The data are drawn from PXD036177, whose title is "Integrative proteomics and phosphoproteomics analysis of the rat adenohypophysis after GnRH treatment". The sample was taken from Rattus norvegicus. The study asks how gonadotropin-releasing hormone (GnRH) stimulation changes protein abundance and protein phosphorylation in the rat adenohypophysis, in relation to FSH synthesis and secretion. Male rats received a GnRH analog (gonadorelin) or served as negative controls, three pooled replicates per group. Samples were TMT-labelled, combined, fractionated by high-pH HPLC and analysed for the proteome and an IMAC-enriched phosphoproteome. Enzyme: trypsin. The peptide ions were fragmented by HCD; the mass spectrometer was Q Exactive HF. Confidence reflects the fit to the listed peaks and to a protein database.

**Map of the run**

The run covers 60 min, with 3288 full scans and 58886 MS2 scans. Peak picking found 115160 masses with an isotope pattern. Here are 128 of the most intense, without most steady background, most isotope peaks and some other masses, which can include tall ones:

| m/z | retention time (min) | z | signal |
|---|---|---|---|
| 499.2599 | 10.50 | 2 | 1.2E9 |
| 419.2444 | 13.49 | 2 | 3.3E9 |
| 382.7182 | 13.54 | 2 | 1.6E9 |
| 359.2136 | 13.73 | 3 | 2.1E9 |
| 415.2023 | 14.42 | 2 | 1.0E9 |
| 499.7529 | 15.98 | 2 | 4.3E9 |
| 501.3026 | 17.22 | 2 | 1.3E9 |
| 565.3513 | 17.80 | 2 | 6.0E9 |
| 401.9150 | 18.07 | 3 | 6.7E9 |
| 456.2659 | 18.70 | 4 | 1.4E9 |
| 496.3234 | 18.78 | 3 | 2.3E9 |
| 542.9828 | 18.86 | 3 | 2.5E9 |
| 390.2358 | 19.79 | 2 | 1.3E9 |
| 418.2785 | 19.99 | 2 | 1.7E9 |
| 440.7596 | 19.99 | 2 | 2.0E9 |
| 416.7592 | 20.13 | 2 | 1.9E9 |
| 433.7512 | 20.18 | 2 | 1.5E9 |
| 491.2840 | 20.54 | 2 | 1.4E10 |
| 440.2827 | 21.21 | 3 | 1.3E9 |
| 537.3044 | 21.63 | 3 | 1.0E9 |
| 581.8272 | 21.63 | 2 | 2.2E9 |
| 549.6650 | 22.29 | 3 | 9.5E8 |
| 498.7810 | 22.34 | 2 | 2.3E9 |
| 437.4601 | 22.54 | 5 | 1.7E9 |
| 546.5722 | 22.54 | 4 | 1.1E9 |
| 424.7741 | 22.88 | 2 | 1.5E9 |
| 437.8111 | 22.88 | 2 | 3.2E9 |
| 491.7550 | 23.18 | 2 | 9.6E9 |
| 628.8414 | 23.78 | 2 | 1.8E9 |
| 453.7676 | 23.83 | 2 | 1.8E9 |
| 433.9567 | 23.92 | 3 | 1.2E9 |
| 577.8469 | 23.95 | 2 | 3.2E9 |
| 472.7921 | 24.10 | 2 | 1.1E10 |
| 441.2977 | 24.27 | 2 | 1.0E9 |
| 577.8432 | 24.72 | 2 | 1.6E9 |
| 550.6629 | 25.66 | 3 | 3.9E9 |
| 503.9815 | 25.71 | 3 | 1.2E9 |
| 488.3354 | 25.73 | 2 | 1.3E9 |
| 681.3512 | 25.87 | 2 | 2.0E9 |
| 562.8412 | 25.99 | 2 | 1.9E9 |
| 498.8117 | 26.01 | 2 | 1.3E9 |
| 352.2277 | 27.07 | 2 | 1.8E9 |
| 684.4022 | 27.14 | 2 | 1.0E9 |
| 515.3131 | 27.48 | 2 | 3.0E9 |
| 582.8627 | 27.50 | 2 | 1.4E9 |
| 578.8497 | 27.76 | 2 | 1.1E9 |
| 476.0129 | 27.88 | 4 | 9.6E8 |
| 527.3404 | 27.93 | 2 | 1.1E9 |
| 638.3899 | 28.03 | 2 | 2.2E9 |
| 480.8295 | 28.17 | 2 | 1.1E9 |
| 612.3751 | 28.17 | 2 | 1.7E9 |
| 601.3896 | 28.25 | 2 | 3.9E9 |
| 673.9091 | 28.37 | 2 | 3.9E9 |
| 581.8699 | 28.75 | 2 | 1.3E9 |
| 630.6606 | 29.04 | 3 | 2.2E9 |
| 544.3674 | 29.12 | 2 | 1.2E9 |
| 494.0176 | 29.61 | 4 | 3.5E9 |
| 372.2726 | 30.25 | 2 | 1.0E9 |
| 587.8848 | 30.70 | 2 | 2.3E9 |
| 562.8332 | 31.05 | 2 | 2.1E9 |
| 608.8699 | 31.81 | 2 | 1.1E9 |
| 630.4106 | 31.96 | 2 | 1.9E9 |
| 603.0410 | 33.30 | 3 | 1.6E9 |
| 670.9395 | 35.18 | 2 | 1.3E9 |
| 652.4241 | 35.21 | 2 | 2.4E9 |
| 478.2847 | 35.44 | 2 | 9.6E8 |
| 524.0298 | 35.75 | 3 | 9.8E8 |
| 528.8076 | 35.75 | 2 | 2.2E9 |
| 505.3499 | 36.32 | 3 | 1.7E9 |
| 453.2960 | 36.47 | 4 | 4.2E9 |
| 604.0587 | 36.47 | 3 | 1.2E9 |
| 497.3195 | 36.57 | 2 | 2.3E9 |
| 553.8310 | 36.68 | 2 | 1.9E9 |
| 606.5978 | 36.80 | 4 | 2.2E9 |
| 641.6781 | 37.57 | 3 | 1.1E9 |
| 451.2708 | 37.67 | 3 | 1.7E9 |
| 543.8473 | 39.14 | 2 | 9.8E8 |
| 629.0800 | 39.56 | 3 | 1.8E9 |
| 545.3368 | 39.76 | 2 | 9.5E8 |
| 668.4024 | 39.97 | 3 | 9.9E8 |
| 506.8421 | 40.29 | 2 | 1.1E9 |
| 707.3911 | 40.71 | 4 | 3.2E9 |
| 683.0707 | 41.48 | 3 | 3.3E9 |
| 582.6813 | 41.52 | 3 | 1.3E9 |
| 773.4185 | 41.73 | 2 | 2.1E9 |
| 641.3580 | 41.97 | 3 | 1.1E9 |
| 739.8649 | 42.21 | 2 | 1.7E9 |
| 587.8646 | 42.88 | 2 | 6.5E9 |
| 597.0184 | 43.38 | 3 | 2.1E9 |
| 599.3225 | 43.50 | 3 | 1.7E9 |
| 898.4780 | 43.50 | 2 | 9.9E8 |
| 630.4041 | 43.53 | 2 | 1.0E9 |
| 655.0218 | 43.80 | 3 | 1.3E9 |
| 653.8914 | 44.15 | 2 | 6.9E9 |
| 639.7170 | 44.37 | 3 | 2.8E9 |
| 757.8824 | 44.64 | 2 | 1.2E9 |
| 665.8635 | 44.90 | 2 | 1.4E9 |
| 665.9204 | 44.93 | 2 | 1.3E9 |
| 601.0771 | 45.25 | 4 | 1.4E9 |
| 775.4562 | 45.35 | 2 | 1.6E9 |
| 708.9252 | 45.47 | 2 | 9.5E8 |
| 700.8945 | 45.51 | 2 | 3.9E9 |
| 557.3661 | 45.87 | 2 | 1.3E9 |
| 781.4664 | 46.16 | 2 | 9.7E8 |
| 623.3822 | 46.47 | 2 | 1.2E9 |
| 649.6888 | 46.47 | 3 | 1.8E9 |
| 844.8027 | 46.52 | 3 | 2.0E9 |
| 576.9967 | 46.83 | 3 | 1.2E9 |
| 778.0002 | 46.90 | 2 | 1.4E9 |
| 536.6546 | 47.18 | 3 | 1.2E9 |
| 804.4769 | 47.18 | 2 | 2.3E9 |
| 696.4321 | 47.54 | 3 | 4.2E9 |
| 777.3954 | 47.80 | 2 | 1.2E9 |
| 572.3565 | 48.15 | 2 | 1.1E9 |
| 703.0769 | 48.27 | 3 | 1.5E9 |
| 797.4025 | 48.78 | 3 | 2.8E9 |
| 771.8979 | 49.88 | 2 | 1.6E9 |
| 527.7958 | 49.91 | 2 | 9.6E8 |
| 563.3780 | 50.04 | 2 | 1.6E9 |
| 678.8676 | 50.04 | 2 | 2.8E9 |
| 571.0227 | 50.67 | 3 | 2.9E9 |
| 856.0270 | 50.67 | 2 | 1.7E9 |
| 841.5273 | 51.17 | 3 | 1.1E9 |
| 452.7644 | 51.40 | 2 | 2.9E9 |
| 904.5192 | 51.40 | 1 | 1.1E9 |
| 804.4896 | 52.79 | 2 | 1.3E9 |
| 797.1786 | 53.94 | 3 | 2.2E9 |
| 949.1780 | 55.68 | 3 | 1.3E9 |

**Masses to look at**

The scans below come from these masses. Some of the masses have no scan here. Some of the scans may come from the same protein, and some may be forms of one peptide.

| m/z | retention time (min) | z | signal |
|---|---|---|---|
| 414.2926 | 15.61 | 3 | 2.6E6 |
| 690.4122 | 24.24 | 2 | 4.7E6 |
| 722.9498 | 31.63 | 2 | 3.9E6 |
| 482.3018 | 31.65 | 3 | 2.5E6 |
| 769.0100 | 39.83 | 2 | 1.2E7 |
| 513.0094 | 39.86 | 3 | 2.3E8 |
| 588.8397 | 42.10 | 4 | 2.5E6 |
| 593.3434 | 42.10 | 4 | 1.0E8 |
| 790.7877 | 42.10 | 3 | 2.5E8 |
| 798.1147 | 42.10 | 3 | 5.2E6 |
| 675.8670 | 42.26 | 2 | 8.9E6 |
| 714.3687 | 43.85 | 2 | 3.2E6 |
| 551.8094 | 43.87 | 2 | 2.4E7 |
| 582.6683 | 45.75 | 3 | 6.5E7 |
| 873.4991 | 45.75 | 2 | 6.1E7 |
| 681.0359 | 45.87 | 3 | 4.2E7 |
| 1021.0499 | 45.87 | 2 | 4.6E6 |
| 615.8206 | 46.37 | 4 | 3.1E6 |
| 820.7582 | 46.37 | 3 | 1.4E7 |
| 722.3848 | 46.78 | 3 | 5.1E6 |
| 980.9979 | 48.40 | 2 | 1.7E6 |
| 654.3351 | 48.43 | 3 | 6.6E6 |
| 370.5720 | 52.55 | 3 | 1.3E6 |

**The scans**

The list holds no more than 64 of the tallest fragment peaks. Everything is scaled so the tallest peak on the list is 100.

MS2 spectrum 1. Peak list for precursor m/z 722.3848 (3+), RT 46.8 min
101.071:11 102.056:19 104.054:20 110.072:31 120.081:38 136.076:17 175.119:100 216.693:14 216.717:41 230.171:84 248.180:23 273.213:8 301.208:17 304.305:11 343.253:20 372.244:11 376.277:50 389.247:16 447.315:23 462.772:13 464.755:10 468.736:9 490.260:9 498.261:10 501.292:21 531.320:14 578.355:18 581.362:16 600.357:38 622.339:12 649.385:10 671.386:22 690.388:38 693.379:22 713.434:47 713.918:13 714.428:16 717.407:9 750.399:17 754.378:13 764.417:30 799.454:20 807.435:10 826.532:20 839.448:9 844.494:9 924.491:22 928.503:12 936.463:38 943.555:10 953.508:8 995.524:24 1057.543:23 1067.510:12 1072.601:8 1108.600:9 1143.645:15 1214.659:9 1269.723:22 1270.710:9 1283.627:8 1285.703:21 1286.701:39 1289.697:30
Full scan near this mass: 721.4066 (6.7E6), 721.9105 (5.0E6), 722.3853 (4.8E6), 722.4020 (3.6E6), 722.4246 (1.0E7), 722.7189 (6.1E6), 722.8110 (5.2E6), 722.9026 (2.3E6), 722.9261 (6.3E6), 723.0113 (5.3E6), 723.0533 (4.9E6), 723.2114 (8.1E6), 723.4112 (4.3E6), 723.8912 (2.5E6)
Peak labels: 175.12 [y(1)+ +R], 498.26 [y(3)+ +HW], 754.38 [y(5)+ +QQ], 924.49 [y(7)+ +GL], 995.52 [y(8)+ +A], 1108.60 [y(9)+ +L], 343.25 [b(1)+ +[+229.1629]-L], 600.36 [b(3)+ +QE], 671.39 [b(4)+ +A], 799.45 [b(5)+ +Q], 928.50 [b(6)+ +E], 1057.54 [b(7)+ +E], 101.07 [immonium Q], 102.06 [immonium E], 110.07 [immonium H], 230.17 [intact tag]
Ranking:
- [+229.1629]-LQEAQEELAGLQQHWR, very strong
From: CAP-Gly domain-containing linker protein 2 (Clip2, O55156)

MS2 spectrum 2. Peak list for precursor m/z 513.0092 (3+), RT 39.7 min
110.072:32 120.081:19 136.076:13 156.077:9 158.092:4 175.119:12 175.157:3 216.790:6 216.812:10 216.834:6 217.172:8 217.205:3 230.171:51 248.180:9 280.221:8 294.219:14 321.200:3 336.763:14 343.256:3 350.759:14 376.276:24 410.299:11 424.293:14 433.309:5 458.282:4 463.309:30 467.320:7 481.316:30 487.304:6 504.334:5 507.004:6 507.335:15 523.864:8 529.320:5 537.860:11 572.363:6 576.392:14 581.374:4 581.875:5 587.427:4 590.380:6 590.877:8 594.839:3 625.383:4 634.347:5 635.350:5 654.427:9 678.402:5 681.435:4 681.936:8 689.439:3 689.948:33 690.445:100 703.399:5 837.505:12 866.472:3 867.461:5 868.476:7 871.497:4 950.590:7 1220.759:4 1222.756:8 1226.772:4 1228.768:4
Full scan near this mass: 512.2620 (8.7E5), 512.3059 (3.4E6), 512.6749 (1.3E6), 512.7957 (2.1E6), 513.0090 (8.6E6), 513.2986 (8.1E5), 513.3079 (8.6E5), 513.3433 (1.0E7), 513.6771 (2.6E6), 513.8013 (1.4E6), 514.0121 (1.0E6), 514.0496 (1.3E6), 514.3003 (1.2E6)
Peak labels: 376.28 [y(1)+ +K[+229.1629]], 463.31 [y(2)+ +S], 576.39 [y(3)+ +L], 837.51 [y(5)+ +FN], 950.59 [y(6)+ +L], 587.43 [b(1)+ +[+229.1629]-K[+229.1629]], 294.22 [b(1)++], 350.76 [b(2)++ +L], 424.29 [b(3)++ +F], 481.32 [b(4)++ +N], 537.86 [b(5)++ +L], 581.37 [b(6)++ +S], 572.36 [b(6)-H2O++], 507.00 [precursor-H2O+++], 507.34 [precursor-NH3+++], 120.08 [immonium F], 230.17 [intact tag], 581.88 [b(6)++ 13C]
Ranking:
- [+229.1629]-K[+229.1629]LFNLSK[+229.1629], very strong
From: Small ribosomal subunit protein eS6 (Rps6, P62755)

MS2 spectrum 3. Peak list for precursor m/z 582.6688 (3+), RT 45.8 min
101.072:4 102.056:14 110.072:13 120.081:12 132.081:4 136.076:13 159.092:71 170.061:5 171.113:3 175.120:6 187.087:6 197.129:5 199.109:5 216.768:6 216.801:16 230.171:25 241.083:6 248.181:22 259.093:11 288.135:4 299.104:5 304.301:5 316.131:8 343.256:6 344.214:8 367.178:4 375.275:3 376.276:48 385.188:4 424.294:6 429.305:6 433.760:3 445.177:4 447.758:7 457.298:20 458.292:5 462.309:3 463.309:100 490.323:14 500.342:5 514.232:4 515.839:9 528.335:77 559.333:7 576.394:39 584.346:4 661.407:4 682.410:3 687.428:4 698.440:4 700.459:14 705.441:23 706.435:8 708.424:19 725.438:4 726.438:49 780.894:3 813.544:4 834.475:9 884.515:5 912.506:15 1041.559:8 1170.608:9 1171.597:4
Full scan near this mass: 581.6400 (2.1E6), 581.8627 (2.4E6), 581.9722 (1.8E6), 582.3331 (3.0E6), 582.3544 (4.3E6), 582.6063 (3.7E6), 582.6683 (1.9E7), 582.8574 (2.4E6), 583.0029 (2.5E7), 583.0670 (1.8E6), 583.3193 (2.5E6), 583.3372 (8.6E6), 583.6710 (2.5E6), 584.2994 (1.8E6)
Peak labels: 376.28 [y(1)+ +K[+229.1629]], 463.31 [y(2)+ +S], 576.39 [y(3)+ +L], 705.44 [y(4)+ +E], 834.48 [y(5)+ +E], 344.21 [b(1)+ +[+229.1629]-N], 457.30 [b(2)+ +L], 528.34 [b(3)+ +A], 726.44 [b(5)+ +PT], 1041.56 [b(7)+ +WE], 1170.61 [b(8)+ +E], 687.43 [y(4)-H2O+], 708.42 [b(5)-H2O+], 429.31 [a(2)+], 500.34 [a(3)+], 698.44 [a(5)+], 171.11 [internal PT-CO], 199.11 [internal PT], 241.08 [internal EE-H2O], 259.09 [internal EE], 288.14 [internal TW], 316.13 [internal WE], 367.18 [internal PTW-H2O], 385.19 [internal PTW], 514.23 [internal PTWE], 102.06 [immonium E], 159.09 [immonium W], 230.17 [intact tag]
Ranking:
- [+229.1629]-NLAPTWEELSK[+229.1629], very strong
From: protein disulfide-isomerase (Txndc5, A0ABK0M279)

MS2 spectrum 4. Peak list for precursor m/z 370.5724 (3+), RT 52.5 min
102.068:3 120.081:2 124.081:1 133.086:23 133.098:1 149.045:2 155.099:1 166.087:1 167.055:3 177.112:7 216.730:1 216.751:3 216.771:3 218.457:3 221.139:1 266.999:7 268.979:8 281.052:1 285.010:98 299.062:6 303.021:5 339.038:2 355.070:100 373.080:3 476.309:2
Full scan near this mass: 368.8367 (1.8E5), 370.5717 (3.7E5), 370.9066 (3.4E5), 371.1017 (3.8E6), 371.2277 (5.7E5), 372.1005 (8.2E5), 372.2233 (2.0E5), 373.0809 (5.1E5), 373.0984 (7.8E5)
Peak labels: none
Ranking: no confident match

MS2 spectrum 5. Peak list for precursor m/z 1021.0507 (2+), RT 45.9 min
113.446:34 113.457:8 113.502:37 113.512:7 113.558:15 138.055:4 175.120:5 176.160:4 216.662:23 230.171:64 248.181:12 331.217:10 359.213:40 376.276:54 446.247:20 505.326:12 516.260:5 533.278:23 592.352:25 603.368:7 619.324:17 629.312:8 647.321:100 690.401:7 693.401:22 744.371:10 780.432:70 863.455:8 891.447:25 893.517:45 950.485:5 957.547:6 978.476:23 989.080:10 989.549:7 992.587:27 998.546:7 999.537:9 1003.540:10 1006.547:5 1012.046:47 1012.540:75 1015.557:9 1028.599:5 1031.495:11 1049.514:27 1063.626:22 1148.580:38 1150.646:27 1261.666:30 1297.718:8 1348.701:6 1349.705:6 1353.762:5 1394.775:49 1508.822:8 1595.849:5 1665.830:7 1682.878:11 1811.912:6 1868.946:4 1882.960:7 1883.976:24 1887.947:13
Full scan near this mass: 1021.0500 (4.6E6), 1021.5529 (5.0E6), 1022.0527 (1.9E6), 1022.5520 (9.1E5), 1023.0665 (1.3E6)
Peak labels: 376.28 [y(1)+ +K[+229.1629]], 505.33 [y(2)+ +E], 592.35 [y(3)+ +S], 693.40 [y(4)+ +T], 780.43 [y(5)+ +S], 893.52 [y(6)+ +I], 992.59 [y(7)+ +V], 1063.63 [y(8)+ +A], 1150.65 [y(9)+ +S], 1297.72 [y(10)+ +F], 1394.78 [y(11)+ +P], 1508.82 [y(12)+ +N], 1595.85 [y(13)+ +S], 1682.88 [y(14)+ +S], 359.21 [b(1)+ +[+229.1629]-E], 446.25 [b(2)+ +S], 533.28 [b(3)+ +S], 647.32 [b(4)+ +N], 744.37 [b(5)+ +P], 891.45 [b(6)+ +F], 978.48 [b(7)+ +S], 1049.51 [b(8)+ +A], 1148.58 [b(9)+ +V], 1261.67 [b(10)+ +I], 1348.70 [b(11)+ +S], 1665.83 [b(14)+ +TSE], 629.31 [b(4)-H2O+], 1031.50 [b(8)-H2O+], 331.22 [a(1)+], 619.32 [a(4)+], 950.49 [a(7)+], 1012.05 [precursor-H2O++], 1012.54 [precursor-NH3++], 230.17 [intact tag], 1349.71 [b(11)+ 13C]
Ranking:
- [+229.1629]-ESSNPFSAVISTSEK[+229.1629], very strong
From: inositol-1,4-bisphosphate 1-phosphatase (Inpp1, A0ABK0LV86)

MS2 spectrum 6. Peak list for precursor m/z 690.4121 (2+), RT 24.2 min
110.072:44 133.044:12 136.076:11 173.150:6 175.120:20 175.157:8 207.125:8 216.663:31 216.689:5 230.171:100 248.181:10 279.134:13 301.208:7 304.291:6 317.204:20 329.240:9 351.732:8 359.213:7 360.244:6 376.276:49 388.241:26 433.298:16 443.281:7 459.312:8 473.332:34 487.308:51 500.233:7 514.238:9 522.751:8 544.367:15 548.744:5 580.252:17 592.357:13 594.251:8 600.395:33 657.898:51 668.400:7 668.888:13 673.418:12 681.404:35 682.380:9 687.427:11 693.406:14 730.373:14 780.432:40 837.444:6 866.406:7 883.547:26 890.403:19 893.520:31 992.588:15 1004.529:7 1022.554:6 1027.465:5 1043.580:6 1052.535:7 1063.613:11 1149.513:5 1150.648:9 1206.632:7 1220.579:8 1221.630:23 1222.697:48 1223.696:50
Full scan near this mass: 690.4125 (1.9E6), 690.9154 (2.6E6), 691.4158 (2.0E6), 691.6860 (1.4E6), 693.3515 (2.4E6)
Relative to scan 5, this peptide measures about 661.28 Da lighter. Recurring here: that scan's y(1)+, y(3)+, y(4)+, y(5)+, y(6)+, y(7)+ and y(8)+. Shifted by that mass: scan 5's b(7)+ to 317.20 (b(1)+ here), b(8)+ to 388.24 (b(2)+ here), b(9)+ to 487.31 (b(3)+ here), b(10)+ to 600.40 (b(4)+ here), b(11)+ to 687.43 (b(5)+ here).
Peak labels: 376.28 [y(1)+ +K[+229.1629]], 592.36 [y(3)+ +SE], 693.41 [y(4)+ +T], 780.43 [y(5)+ +S], 893.52 [y(6)+ +I], 992.59 [y(7)+ +V], 1063.61 [y(8)+ +A], 317.20 [b(1)+ +[+229.1629]-S], 388.24 [b(2)+ +A], 487.31 [b(3)+ +V], 600.40 [b(4)+ +I], 687.43 [b(5)+ +S], 360.24 [a(2)+], 459.31 [a(3)+], 681.40 [precursor-H2O++], 230.17 [intact tag]
Ranking:
- [+229.1629]-SAVISTSEK[+229.1629], very strong
From: inositol-1,4-bisphosphate 1-phosphatase (Inpp1, A0ABK0LV86)

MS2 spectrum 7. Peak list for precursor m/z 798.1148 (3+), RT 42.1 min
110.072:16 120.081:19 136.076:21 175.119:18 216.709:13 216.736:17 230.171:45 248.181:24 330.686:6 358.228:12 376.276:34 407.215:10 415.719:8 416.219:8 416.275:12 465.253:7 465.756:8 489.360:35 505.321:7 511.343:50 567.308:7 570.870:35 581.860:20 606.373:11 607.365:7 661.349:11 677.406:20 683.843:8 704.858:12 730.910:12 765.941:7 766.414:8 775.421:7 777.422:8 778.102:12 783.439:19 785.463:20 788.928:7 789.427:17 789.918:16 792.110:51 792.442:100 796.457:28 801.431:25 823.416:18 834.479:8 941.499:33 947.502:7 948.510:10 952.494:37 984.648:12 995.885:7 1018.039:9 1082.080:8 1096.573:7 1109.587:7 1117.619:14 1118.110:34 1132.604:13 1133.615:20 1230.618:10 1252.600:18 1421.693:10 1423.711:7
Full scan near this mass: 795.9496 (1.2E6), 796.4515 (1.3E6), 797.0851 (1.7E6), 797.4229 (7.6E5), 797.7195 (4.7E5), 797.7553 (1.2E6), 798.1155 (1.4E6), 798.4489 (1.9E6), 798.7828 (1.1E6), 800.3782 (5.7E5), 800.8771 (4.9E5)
Peak labels: 376.28 [y(1)+ +K[+229.1629]], 489.36 [y(2)+ +L], 570.87 [y(8)++], 796.46 [y(12)++], 1018.04 [y(17)++], 358.23 [b(1)+ +[+229.1629]-Q], 801.43 [b(6)+], 1252.60 [b(10)+], 704.86 [b(11)++ +R], 952.49 [b(16)++], 792.11 [precursor-H2O+++], 792.44 [precursor-NH3+++], 230.17 [intact tag]
Ranking:
- [+229.1629]-QATVGDVNTDRPGLLDLK[+229.1629], carrying a sodium ion in place of a proton (+21.982 Da) at an undetermined site, weak
From: Acyl-CoA-binding protein (Dbi, P11030), if the peptide is right

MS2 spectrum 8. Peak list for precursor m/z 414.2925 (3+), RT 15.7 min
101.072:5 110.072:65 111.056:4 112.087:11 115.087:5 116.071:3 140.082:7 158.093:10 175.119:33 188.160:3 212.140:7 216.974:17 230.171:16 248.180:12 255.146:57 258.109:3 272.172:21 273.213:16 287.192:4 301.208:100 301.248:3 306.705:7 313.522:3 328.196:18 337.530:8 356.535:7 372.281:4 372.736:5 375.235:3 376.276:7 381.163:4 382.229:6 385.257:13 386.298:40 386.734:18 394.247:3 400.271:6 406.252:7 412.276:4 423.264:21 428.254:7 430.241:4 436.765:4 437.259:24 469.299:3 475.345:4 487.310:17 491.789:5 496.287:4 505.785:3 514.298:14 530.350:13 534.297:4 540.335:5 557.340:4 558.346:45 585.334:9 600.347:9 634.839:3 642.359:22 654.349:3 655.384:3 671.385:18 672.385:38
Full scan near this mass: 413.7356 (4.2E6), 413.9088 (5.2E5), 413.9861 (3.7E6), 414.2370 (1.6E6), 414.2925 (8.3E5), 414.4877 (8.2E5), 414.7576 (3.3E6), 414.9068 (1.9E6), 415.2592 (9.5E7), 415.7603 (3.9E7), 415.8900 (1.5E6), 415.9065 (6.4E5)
Peak labels: none
Ranking: unknown

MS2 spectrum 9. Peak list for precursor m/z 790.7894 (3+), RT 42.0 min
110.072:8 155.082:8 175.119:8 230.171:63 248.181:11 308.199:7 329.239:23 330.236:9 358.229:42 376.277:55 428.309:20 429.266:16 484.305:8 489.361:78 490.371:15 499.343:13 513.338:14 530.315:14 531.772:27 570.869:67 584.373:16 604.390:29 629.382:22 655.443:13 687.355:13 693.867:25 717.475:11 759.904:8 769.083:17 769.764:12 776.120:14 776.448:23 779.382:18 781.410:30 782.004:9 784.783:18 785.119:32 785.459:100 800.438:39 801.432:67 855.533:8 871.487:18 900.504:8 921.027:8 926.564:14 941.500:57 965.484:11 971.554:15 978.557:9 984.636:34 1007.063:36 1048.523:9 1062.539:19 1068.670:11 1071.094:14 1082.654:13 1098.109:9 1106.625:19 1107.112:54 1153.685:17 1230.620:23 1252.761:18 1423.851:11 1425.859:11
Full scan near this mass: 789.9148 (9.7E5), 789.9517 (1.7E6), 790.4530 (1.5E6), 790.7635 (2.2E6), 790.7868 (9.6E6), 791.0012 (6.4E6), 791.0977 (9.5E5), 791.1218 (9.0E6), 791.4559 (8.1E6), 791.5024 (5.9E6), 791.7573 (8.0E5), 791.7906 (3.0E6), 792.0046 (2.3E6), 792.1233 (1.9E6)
Peak labels: 376.28 [y(1)+ +K[+229.1629]], 489.36 [y(2)+ +L], 604.39 [y(3)+ +D], 717.48 [y(4)+ +L], 984.64 [y(7)+ +PGL], 570.87 [y(8)++ +R], 785.46 [y(12)++], 871.49 [y(14)++ +GD], 921.03 [y(15)++ +V], 971.55 [y(16)++ +T], 1007.06 [y(17)++ +A], 358.23 [b(1)+ +[+229.1629]-Q], 429.27 [b(2)+ +A], 530.32 [b(3)+ +T], 629.38 [b(4)+ +V], 801.43 [b(6)+ +GD], 900.50 [b(7)+ +V], 1230.62 [b(10)+ +NTD], 693.87 [b(11)++ +R], 941.50 [b(16)++], 484.31 [y(7)-NH3++], 776.45 [y(12)-H2O++], 330.24 [a(1)+], 784.78 [precursor-H2O+++], 785.12 [precursor-NH3+++], 155.08 [internal PG], 230.17 [intact tag]
Ranking:
- [+229.1629]-QATVGDVNTDRPGLLDLK[+229.1629], very strong
From: Acyl-CoA-binding protein (Dbi, P11030)
Probably co-isolated: [+229.1629]-VVAGVASALAHK[+229.1629] (2+, m/z 791.00): 428.31 [b(2)+], 499.34 [b(3)+], 513.34 [y(2)+], 584.37 [y(3)+], 855.53 [y(6)+], 926.56 [y(7)+], 1068.67 [b(10)+], 1082.65 [y(9)+], 1153.69 [y(10)+], 1252.76 [y(11)+]

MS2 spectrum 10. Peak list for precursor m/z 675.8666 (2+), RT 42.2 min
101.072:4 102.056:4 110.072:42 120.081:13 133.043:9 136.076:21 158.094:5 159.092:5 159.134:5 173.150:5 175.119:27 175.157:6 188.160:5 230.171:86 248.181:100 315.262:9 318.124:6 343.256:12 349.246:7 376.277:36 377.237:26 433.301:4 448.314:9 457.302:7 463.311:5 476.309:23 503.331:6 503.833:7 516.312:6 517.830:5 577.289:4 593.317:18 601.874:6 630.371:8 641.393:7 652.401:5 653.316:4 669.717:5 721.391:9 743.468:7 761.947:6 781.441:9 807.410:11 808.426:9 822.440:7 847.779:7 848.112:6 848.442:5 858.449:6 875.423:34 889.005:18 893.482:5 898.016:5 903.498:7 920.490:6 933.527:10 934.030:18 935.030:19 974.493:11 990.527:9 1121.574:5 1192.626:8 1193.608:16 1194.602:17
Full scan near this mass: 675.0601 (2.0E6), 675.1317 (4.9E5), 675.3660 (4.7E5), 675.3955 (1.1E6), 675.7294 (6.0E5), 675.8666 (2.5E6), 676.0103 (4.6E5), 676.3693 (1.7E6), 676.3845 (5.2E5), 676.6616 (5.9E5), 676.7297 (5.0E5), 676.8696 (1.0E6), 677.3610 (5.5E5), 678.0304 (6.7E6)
Peak labels: 175.12 [y(1)+ +R], 875.42 [y(7)+], 974.49 [y(8)+ +V], 377.24 [b(1)+ +[+229.1629]-F], 476.31 [b(2)+ +V], 743.47 [b(5)+ +PVA], 903.50 [b(6)+ +C[+57.0215]], 158.09 [y(1)-NH3+], 318.12 [y(2)-NH3+], 349.25 [a(1)+], 448.31 [a(2)+], 120.08 [immonium F], 133.04 [immonium C(cam)], 230.17 [intact tag]
Ranking:
- [+229.1629]-FVPVAC[+57.0215]IC[+57.0215]R, very strong
From: Arf-GAP with Rho-GAP domain, ANK repeat and PH domain-containing protein 1 (Arap1, A0A8I6AQA1)

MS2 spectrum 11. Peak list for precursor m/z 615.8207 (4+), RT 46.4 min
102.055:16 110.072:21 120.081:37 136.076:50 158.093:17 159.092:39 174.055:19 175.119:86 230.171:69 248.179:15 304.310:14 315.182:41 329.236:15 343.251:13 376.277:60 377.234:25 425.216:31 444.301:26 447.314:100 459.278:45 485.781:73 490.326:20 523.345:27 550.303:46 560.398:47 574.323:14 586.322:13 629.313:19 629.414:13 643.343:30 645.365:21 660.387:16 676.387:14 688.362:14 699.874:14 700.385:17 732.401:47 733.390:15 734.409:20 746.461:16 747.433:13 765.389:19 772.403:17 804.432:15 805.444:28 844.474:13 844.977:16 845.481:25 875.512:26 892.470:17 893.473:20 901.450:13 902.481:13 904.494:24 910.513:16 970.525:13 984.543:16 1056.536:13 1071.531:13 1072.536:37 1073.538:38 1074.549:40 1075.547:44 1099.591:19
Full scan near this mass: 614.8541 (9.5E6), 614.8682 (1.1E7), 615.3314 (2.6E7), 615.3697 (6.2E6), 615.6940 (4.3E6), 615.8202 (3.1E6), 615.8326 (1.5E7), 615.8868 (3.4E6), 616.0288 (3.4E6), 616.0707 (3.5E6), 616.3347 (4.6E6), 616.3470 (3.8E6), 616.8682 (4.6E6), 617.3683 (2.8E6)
Peak labels: 376.28 [y(1)+ +K[+229.1629]], 523.35 [y(2)+ +F], 747.43 [y(4)+ +SH], 459.28 [b(2)+ +[+229.1629]-TQ], 772.40 [b(5)+ +PTD], 901.45 [b(6)+ +E], 893.47 [y(5)-NH3+], 102.06 [immonium E], 110.07 [immonium H], 120.08 [immonium F], 136.08 [immonium Y], 230.17 [intact tag]
Ranking:
- [+229.1629]-TQPTDEEM[+15.9949]LFIYSHFK[+229.1629], strong
From: Acyl-CoA-binding protein (Dbi, P11030)

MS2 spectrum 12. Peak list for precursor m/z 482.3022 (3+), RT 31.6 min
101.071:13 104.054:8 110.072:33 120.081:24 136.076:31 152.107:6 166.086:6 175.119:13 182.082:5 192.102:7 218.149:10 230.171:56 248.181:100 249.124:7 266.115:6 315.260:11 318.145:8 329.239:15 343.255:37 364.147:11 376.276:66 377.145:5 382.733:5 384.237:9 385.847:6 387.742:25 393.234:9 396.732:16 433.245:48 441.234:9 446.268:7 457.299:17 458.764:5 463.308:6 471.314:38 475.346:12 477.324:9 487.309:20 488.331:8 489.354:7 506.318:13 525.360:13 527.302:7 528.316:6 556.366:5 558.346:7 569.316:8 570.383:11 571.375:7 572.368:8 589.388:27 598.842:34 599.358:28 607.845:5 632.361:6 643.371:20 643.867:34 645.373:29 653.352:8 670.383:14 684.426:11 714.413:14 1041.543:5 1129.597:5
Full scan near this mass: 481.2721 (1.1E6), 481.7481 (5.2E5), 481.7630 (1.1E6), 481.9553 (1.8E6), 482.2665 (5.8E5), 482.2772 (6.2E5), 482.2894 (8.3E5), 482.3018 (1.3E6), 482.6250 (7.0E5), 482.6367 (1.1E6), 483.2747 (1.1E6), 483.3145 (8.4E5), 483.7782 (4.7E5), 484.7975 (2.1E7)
Peak labels: 376.28 [y(1)+ +K[+229.1629]], 475.35 [y(2)+ +V], 589.39 [y(3)+ +N], 329.24 [b(1)+ +[+229.1629]-V], 457.30 [b(2)+ +Q], 570.38 [b(3)+ +L], 684.43 [b(4)+ +N], 571.38 [y(3)-H2O+], 572.37 [y(3)-NH3+], 101.07 [immonium Q], 230.17 [intact tag]
Ranking:
- [+229.1629]-VQLNTANVK[+229.1629], very strong
From: Small ribosomal subunit protein mS31 (Mrps31, B0BN56)

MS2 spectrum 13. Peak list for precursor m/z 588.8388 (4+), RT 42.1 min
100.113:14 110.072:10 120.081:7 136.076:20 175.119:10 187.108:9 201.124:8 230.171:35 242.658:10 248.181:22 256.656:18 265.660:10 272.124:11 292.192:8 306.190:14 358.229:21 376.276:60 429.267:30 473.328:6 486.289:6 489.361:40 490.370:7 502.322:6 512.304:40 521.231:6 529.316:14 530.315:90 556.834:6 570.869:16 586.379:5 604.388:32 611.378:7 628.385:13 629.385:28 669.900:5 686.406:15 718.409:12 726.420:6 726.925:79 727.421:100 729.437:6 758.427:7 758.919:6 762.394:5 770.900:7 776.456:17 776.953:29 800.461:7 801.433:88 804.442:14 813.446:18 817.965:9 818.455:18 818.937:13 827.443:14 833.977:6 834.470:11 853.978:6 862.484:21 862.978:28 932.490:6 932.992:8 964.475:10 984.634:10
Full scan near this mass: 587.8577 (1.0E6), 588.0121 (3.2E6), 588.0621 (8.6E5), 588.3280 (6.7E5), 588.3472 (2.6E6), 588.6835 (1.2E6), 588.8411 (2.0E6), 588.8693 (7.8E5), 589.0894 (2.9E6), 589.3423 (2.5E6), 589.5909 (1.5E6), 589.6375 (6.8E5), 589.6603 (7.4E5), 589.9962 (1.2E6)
Against scan 9, this peptide measures about 18.02 Da lighter. Shared peaks include scan 9's b(3)+, b(4)+, b(6)+, y(1)+, y(2)+, y(3)+, y(7)+ and y(8)++. Shifted by that mass, divided by the ion's charge: scan 9's b(16)++ to 932.49, y(12)++ to 776.46, y(14)++ to 862.48.
Peak labels: 376.28 [y(1)+ +K[+229.1629]], 489.36 [y(2)+ +L], 604.39 [y(3)+ +D], 984.63 [y(7)+], 570.87 [y(8)++ +R], 628.39 [y(9)++ +D], 669.90 [y(10)++ +T[-18.0106]], 726.93 [y(11)++ +N], 776.46 [y(12)++ +V], 833.98 [y(13)++ +D], 862.48 [y(14)++ +G], 358.23 [b(1)+ +[+229.1629]-Q], 429.27 [b(2)+ +A], 530.32 [b(3)+ +T], 629.39 [b(4)+ +V], 686.41 [b(5)+ +G], 801.43 [b(6)+ +D], 932.49 [b(16)++], 586.38 [y(3)-H2O+], 718.41 [y(11)-NH3++], 853.98 [y(14)-NH3++], 512.30 [b(3)-H2O+], 611.38 [b(4)-H2O+], 502.32 [a(3)+], 201.12 [internal TV], 272.12 [internal VGD], 230.17 [intact tag], 727.42 [y(11)++ 13C], 776.95 [y(12)++ 13C], 862.98 [y(14)++ 13C], 932.99 [b(16)++ 13C]
Ranking:
- [+229.1629]-QATVGDVNT[-18.0106]DRPGLLDLK[+229.1629], moderate
- [+229.1629]-QATVGDVNTD[-18.0106]RPGLLDLK[+229.1629], very weak
Too few site-determining ions to place the modification firmly.
From: Acyl-CoA-binding protein (Dbi, P11030)

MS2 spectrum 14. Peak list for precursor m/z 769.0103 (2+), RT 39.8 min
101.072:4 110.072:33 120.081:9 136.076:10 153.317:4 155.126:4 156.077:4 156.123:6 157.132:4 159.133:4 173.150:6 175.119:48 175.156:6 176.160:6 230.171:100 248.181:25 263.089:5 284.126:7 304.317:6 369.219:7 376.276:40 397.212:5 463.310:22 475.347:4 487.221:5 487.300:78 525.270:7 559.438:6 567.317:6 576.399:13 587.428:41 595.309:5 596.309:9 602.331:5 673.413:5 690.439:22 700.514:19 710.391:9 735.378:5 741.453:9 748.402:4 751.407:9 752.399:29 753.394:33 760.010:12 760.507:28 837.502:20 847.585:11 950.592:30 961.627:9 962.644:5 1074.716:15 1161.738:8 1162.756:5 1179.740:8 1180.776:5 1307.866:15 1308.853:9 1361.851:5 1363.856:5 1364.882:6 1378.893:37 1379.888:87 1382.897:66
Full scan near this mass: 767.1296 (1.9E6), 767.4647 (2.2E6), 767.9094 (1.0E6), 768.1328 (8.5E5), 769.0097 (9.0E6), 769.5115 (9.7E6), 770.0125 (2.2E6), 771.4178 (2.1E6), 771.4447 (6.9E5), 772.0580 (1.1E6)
The same neutral mass as scan 2, in a different charge state and at about the same time. Recurring here: scan 2's b(1)+, y(1)+, y(2)+, y(3)+, y(5)+ and y(6)+.
Peak labels: 376.28 [y(1)+ +K[+229.1629]], 463.31 [y(2)+ +S], 576.40 [y(3)+ +L], 690.44 [y(4)+ +N], 837.50 [y(5)+ +F], 950.59 [y(6)+ +L], 587.43 [b(1)+ +[+229.1629]-K[+229.1629]], 700.51 [b(2)+ +L], 847.59 [b(3)+ +F], 961.63 [b(4)+ +N], 1074.72 [b(5)+ +L], 1161.74 [b(6)+ +S], 673.41 [y(4)-NH3+], 559.44 [a(1)+], 760.01 [precursor-H2O++], 760.51 [precursor-NH3++], 120.08 [immonium F], 230.17 [intact tag]
Ranking:
- [+229.1629]-K[+229.1629]LFNLSK[+229.1629], very strong
From: Small ribosomal subunit protein eS6 (Rps6, P62755)

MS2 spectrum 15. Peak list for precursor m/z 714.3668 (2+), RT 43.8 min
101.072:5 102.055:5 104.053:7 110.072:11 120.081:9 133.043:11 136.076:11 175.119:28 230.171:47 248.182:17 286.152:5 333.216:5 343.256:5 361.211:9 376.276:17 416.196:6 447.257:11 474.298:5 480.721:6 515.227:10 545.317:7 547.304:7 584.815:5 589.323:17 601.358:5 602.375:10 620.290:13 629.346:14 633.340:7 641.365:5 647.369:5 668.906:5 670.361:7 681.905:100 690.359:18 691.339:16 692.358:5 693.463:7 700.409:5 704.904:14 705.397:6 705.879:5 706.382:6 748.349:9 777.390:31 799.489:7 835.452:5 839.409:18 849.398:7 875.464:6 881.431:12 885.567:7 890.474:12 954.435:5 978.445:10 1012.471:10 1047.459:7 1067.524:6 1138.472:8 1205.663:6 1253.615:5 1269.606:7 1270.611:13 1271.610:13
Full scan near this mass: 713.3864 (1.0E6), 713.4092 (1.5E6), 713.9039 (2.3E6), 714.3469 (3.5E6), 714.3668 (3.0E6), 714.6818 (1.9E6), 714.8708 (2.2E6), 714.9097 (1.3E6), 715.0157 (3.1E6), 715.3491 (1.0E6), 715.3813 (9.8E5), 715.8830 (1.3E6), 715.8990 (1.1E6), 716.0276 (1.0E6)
Peak labels: 175.12 [y(1)+ +R], 547.30 [y(4)+ +MLQ], 839.41 [y(6)+ +YE], 954.44 [y(7)+ +D], 1067.52 [y(8)+ +L], 361.21 [b(1)+ +[+229.1629]-M], 474.30 [b(2)+ +L], 589.32 [b(3)+ +D], 881.43 [b(5)+ +YE], 1012.47 [b(6)+ +M], 1253.62 [b(8)+ +LQ], 286.15 [y(2)-NH3+], 333.22 [a(1)+], 101.07 [immonium Q], 102.06 [immonium E], 104.05 [immonium M], 136.08 [immonium Y], 230.17 [intact tag]
Ranking:
- [+229.1629]-MLDYEMLQR, very strong
From: CAP-Gly domain-containing linker protein 2 (Clip2, O55156)

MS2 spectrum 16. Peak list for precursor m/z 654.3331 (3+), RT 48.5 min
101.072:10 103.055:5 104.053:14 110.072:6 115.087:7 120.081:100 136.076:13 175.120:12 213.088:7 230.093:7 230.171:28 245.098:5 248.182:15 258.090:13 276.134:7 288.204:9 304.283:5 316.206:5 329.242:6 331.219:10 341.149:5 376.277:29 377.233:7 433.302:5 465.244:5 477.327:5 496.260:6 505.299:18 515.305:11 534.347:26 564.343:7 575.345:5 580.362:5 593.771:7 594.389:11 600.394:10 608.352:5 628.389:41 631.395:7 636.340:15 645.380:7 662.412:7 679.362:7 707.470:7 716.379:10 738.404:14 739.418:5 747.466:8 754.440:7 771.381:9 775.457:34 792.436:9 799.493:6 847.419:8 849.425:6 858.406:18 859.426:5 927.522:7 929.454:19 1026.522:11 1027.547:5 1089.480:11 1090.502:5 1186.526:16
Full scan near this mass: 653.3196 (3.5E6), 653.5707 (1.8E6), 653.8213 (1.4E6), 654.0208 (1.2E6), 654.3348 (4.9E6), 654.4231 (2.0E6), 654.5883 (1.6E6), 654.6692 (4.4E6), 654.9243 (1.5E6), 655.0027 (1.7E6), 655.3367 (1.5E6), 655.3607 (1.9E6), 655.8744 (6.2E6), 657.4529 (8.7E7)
Peak labels: 175.12 [y(1)+ +R], 771.38 [y(7)+], 858.41 [y(8)+ +S], 929.45 [y(9)+ +A], 1089.48 [y(10)+ +C[+57.0215]], 1186.53 [y(11)+ +P], 593.77 [y(11)++], 331.22 [b(1)+ +[+229.1629]-T], 515.31 [b(3)+ +PS], 628.39 [b(4)+ +L], 775.46 [b(5)+ +F], 600.39 [a(4)+], 747.47 [a(5)+], 276.13 [internal GAF], 120.08 [immonium F], 230.17 [intact tag]
Ranking:
- [+229.1629]-TPSLFPC[+57.0215]ASGAFSSFR, very strong
From: Galectin-3-binding protein (Lgals3bp, O70513)

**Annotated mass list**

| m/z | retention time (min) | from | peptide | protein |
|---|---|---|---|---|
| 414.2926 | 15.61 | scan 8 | no label | - |
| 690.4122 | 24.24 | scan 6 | [+229.1629]-SAVISTSEK[+229.1629] | Inpp1 |
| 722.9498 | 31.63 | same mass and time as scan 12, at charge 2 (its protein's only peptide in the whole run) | [+229.1629]-VQLNTANVK[+229.1629] | Mrps31 (rests on one peptide) |
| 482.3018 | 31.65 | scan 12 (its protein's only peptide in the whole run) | [+229.1629]-VQLNTANVK[+229.1629] | Mrps31 (rests on one peptide) |
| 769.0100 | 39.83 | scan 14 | [+229.1629]-K[+229.1629]LFNLSK[+229.1629] | Rps6 |
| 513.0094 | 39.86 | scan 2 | [+229.1629]-K[+229.1629]LFNLSK[+229.1629] | Rps6 |
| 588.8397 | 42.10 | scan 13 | [+229.1629]-QATVGDVNT[-18.0106]DRPGLLDLK[+229.1629] (site uncertain) | Dbi |
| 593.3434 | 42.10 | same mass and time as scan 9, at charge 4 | [+229.1629]-QATVGDVNTDRPGLLDLK[+229.1629] | Dbi |
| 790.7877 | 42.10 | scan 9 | [+229.1629]-QATVGDVNTDRPGLLDLK[+229.1629] | Dbi |
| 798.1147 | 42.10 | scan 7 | [+229.1629]-QATVGDVNTDRPGLLDLK[+229.1629], carrying a sodium ion in place of a proton (+21.982 Da) at an undetermined site (only a guess) | Dbi, if the peptide is right |
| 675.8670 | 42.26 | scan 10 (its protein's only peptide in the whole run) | [+229.1629]-FVPVAC[+57.0215]IC[+57.0215]R | Arap1 (rests on one peptide) |
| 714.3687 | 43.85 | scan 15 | [+229.1629]-MLDYEMLQR | Clip2 |
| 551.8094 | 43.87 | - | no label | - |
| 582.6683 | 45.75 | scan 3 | [+229.1629]-NLAPTWEELSK[+229.1629] | Txndc5 |
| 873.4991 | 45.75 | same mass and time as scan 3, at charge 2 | [+229.1629]-NLAPTWEELSK[+229.1629] | Txndc5 |
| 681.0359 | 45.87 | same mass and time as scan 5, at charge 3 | [+229.1629]-ESSNPFSAVISTSEK[+229.1629] | Inpp1 |
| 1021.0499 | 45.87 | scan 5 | [+229.1629]-ESSNPFSAVISTSEK[+229.1629] | Inpp1 |
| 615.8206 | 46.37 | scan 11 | [+229.1629]-TQPTDEEM[+15.9949]LFIYSHFK[+229.1629] | Dbi |
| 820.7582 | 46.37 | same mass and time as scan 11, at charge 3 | [+229.1629]-TQPTDEEM[+15.9949]LFIYSHFK[+229.1629] | Dbi |
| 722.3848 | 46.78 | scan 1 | [+229.1629]-LQEAQEELAGLQQHWR | Clip2 |
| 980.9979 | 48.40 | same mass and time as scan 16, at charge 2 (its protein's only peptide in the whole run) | [+229.1629]-TPSLFPC[+57.0215]ASGAFSSFR | Lgals3bp (rests on one peptide) |
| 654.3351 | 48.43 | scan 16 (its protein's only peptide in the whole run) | [+229.1629]-TPSLFPC[+57.0215]ASGAFSSFR | Lgals3bp (rests on one peptide) |
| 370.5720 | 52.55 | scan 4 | no label | - |

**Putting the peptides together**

- Scans 1 and 15: 2 peptides of CAP-Gly domain-containing linker protein 2 (Clip2, O55156). These scans cover residues 690-705 and 763-771 of its 1046 residues.
- Scans 5 and 6: 2 peptides of inositol-1,4-bisphosphate 1-phosphatase (Inpp1, A0ABK0LV86). These scans cover residues 299-313 of its 443 residues.
- Scans 9, 11 and 13: 2 peptides of Acyl-CoA-binding protein (Dbi, P11030). These scans cover residues 18-51 of its 87 residues. Scan 7 may belong here too.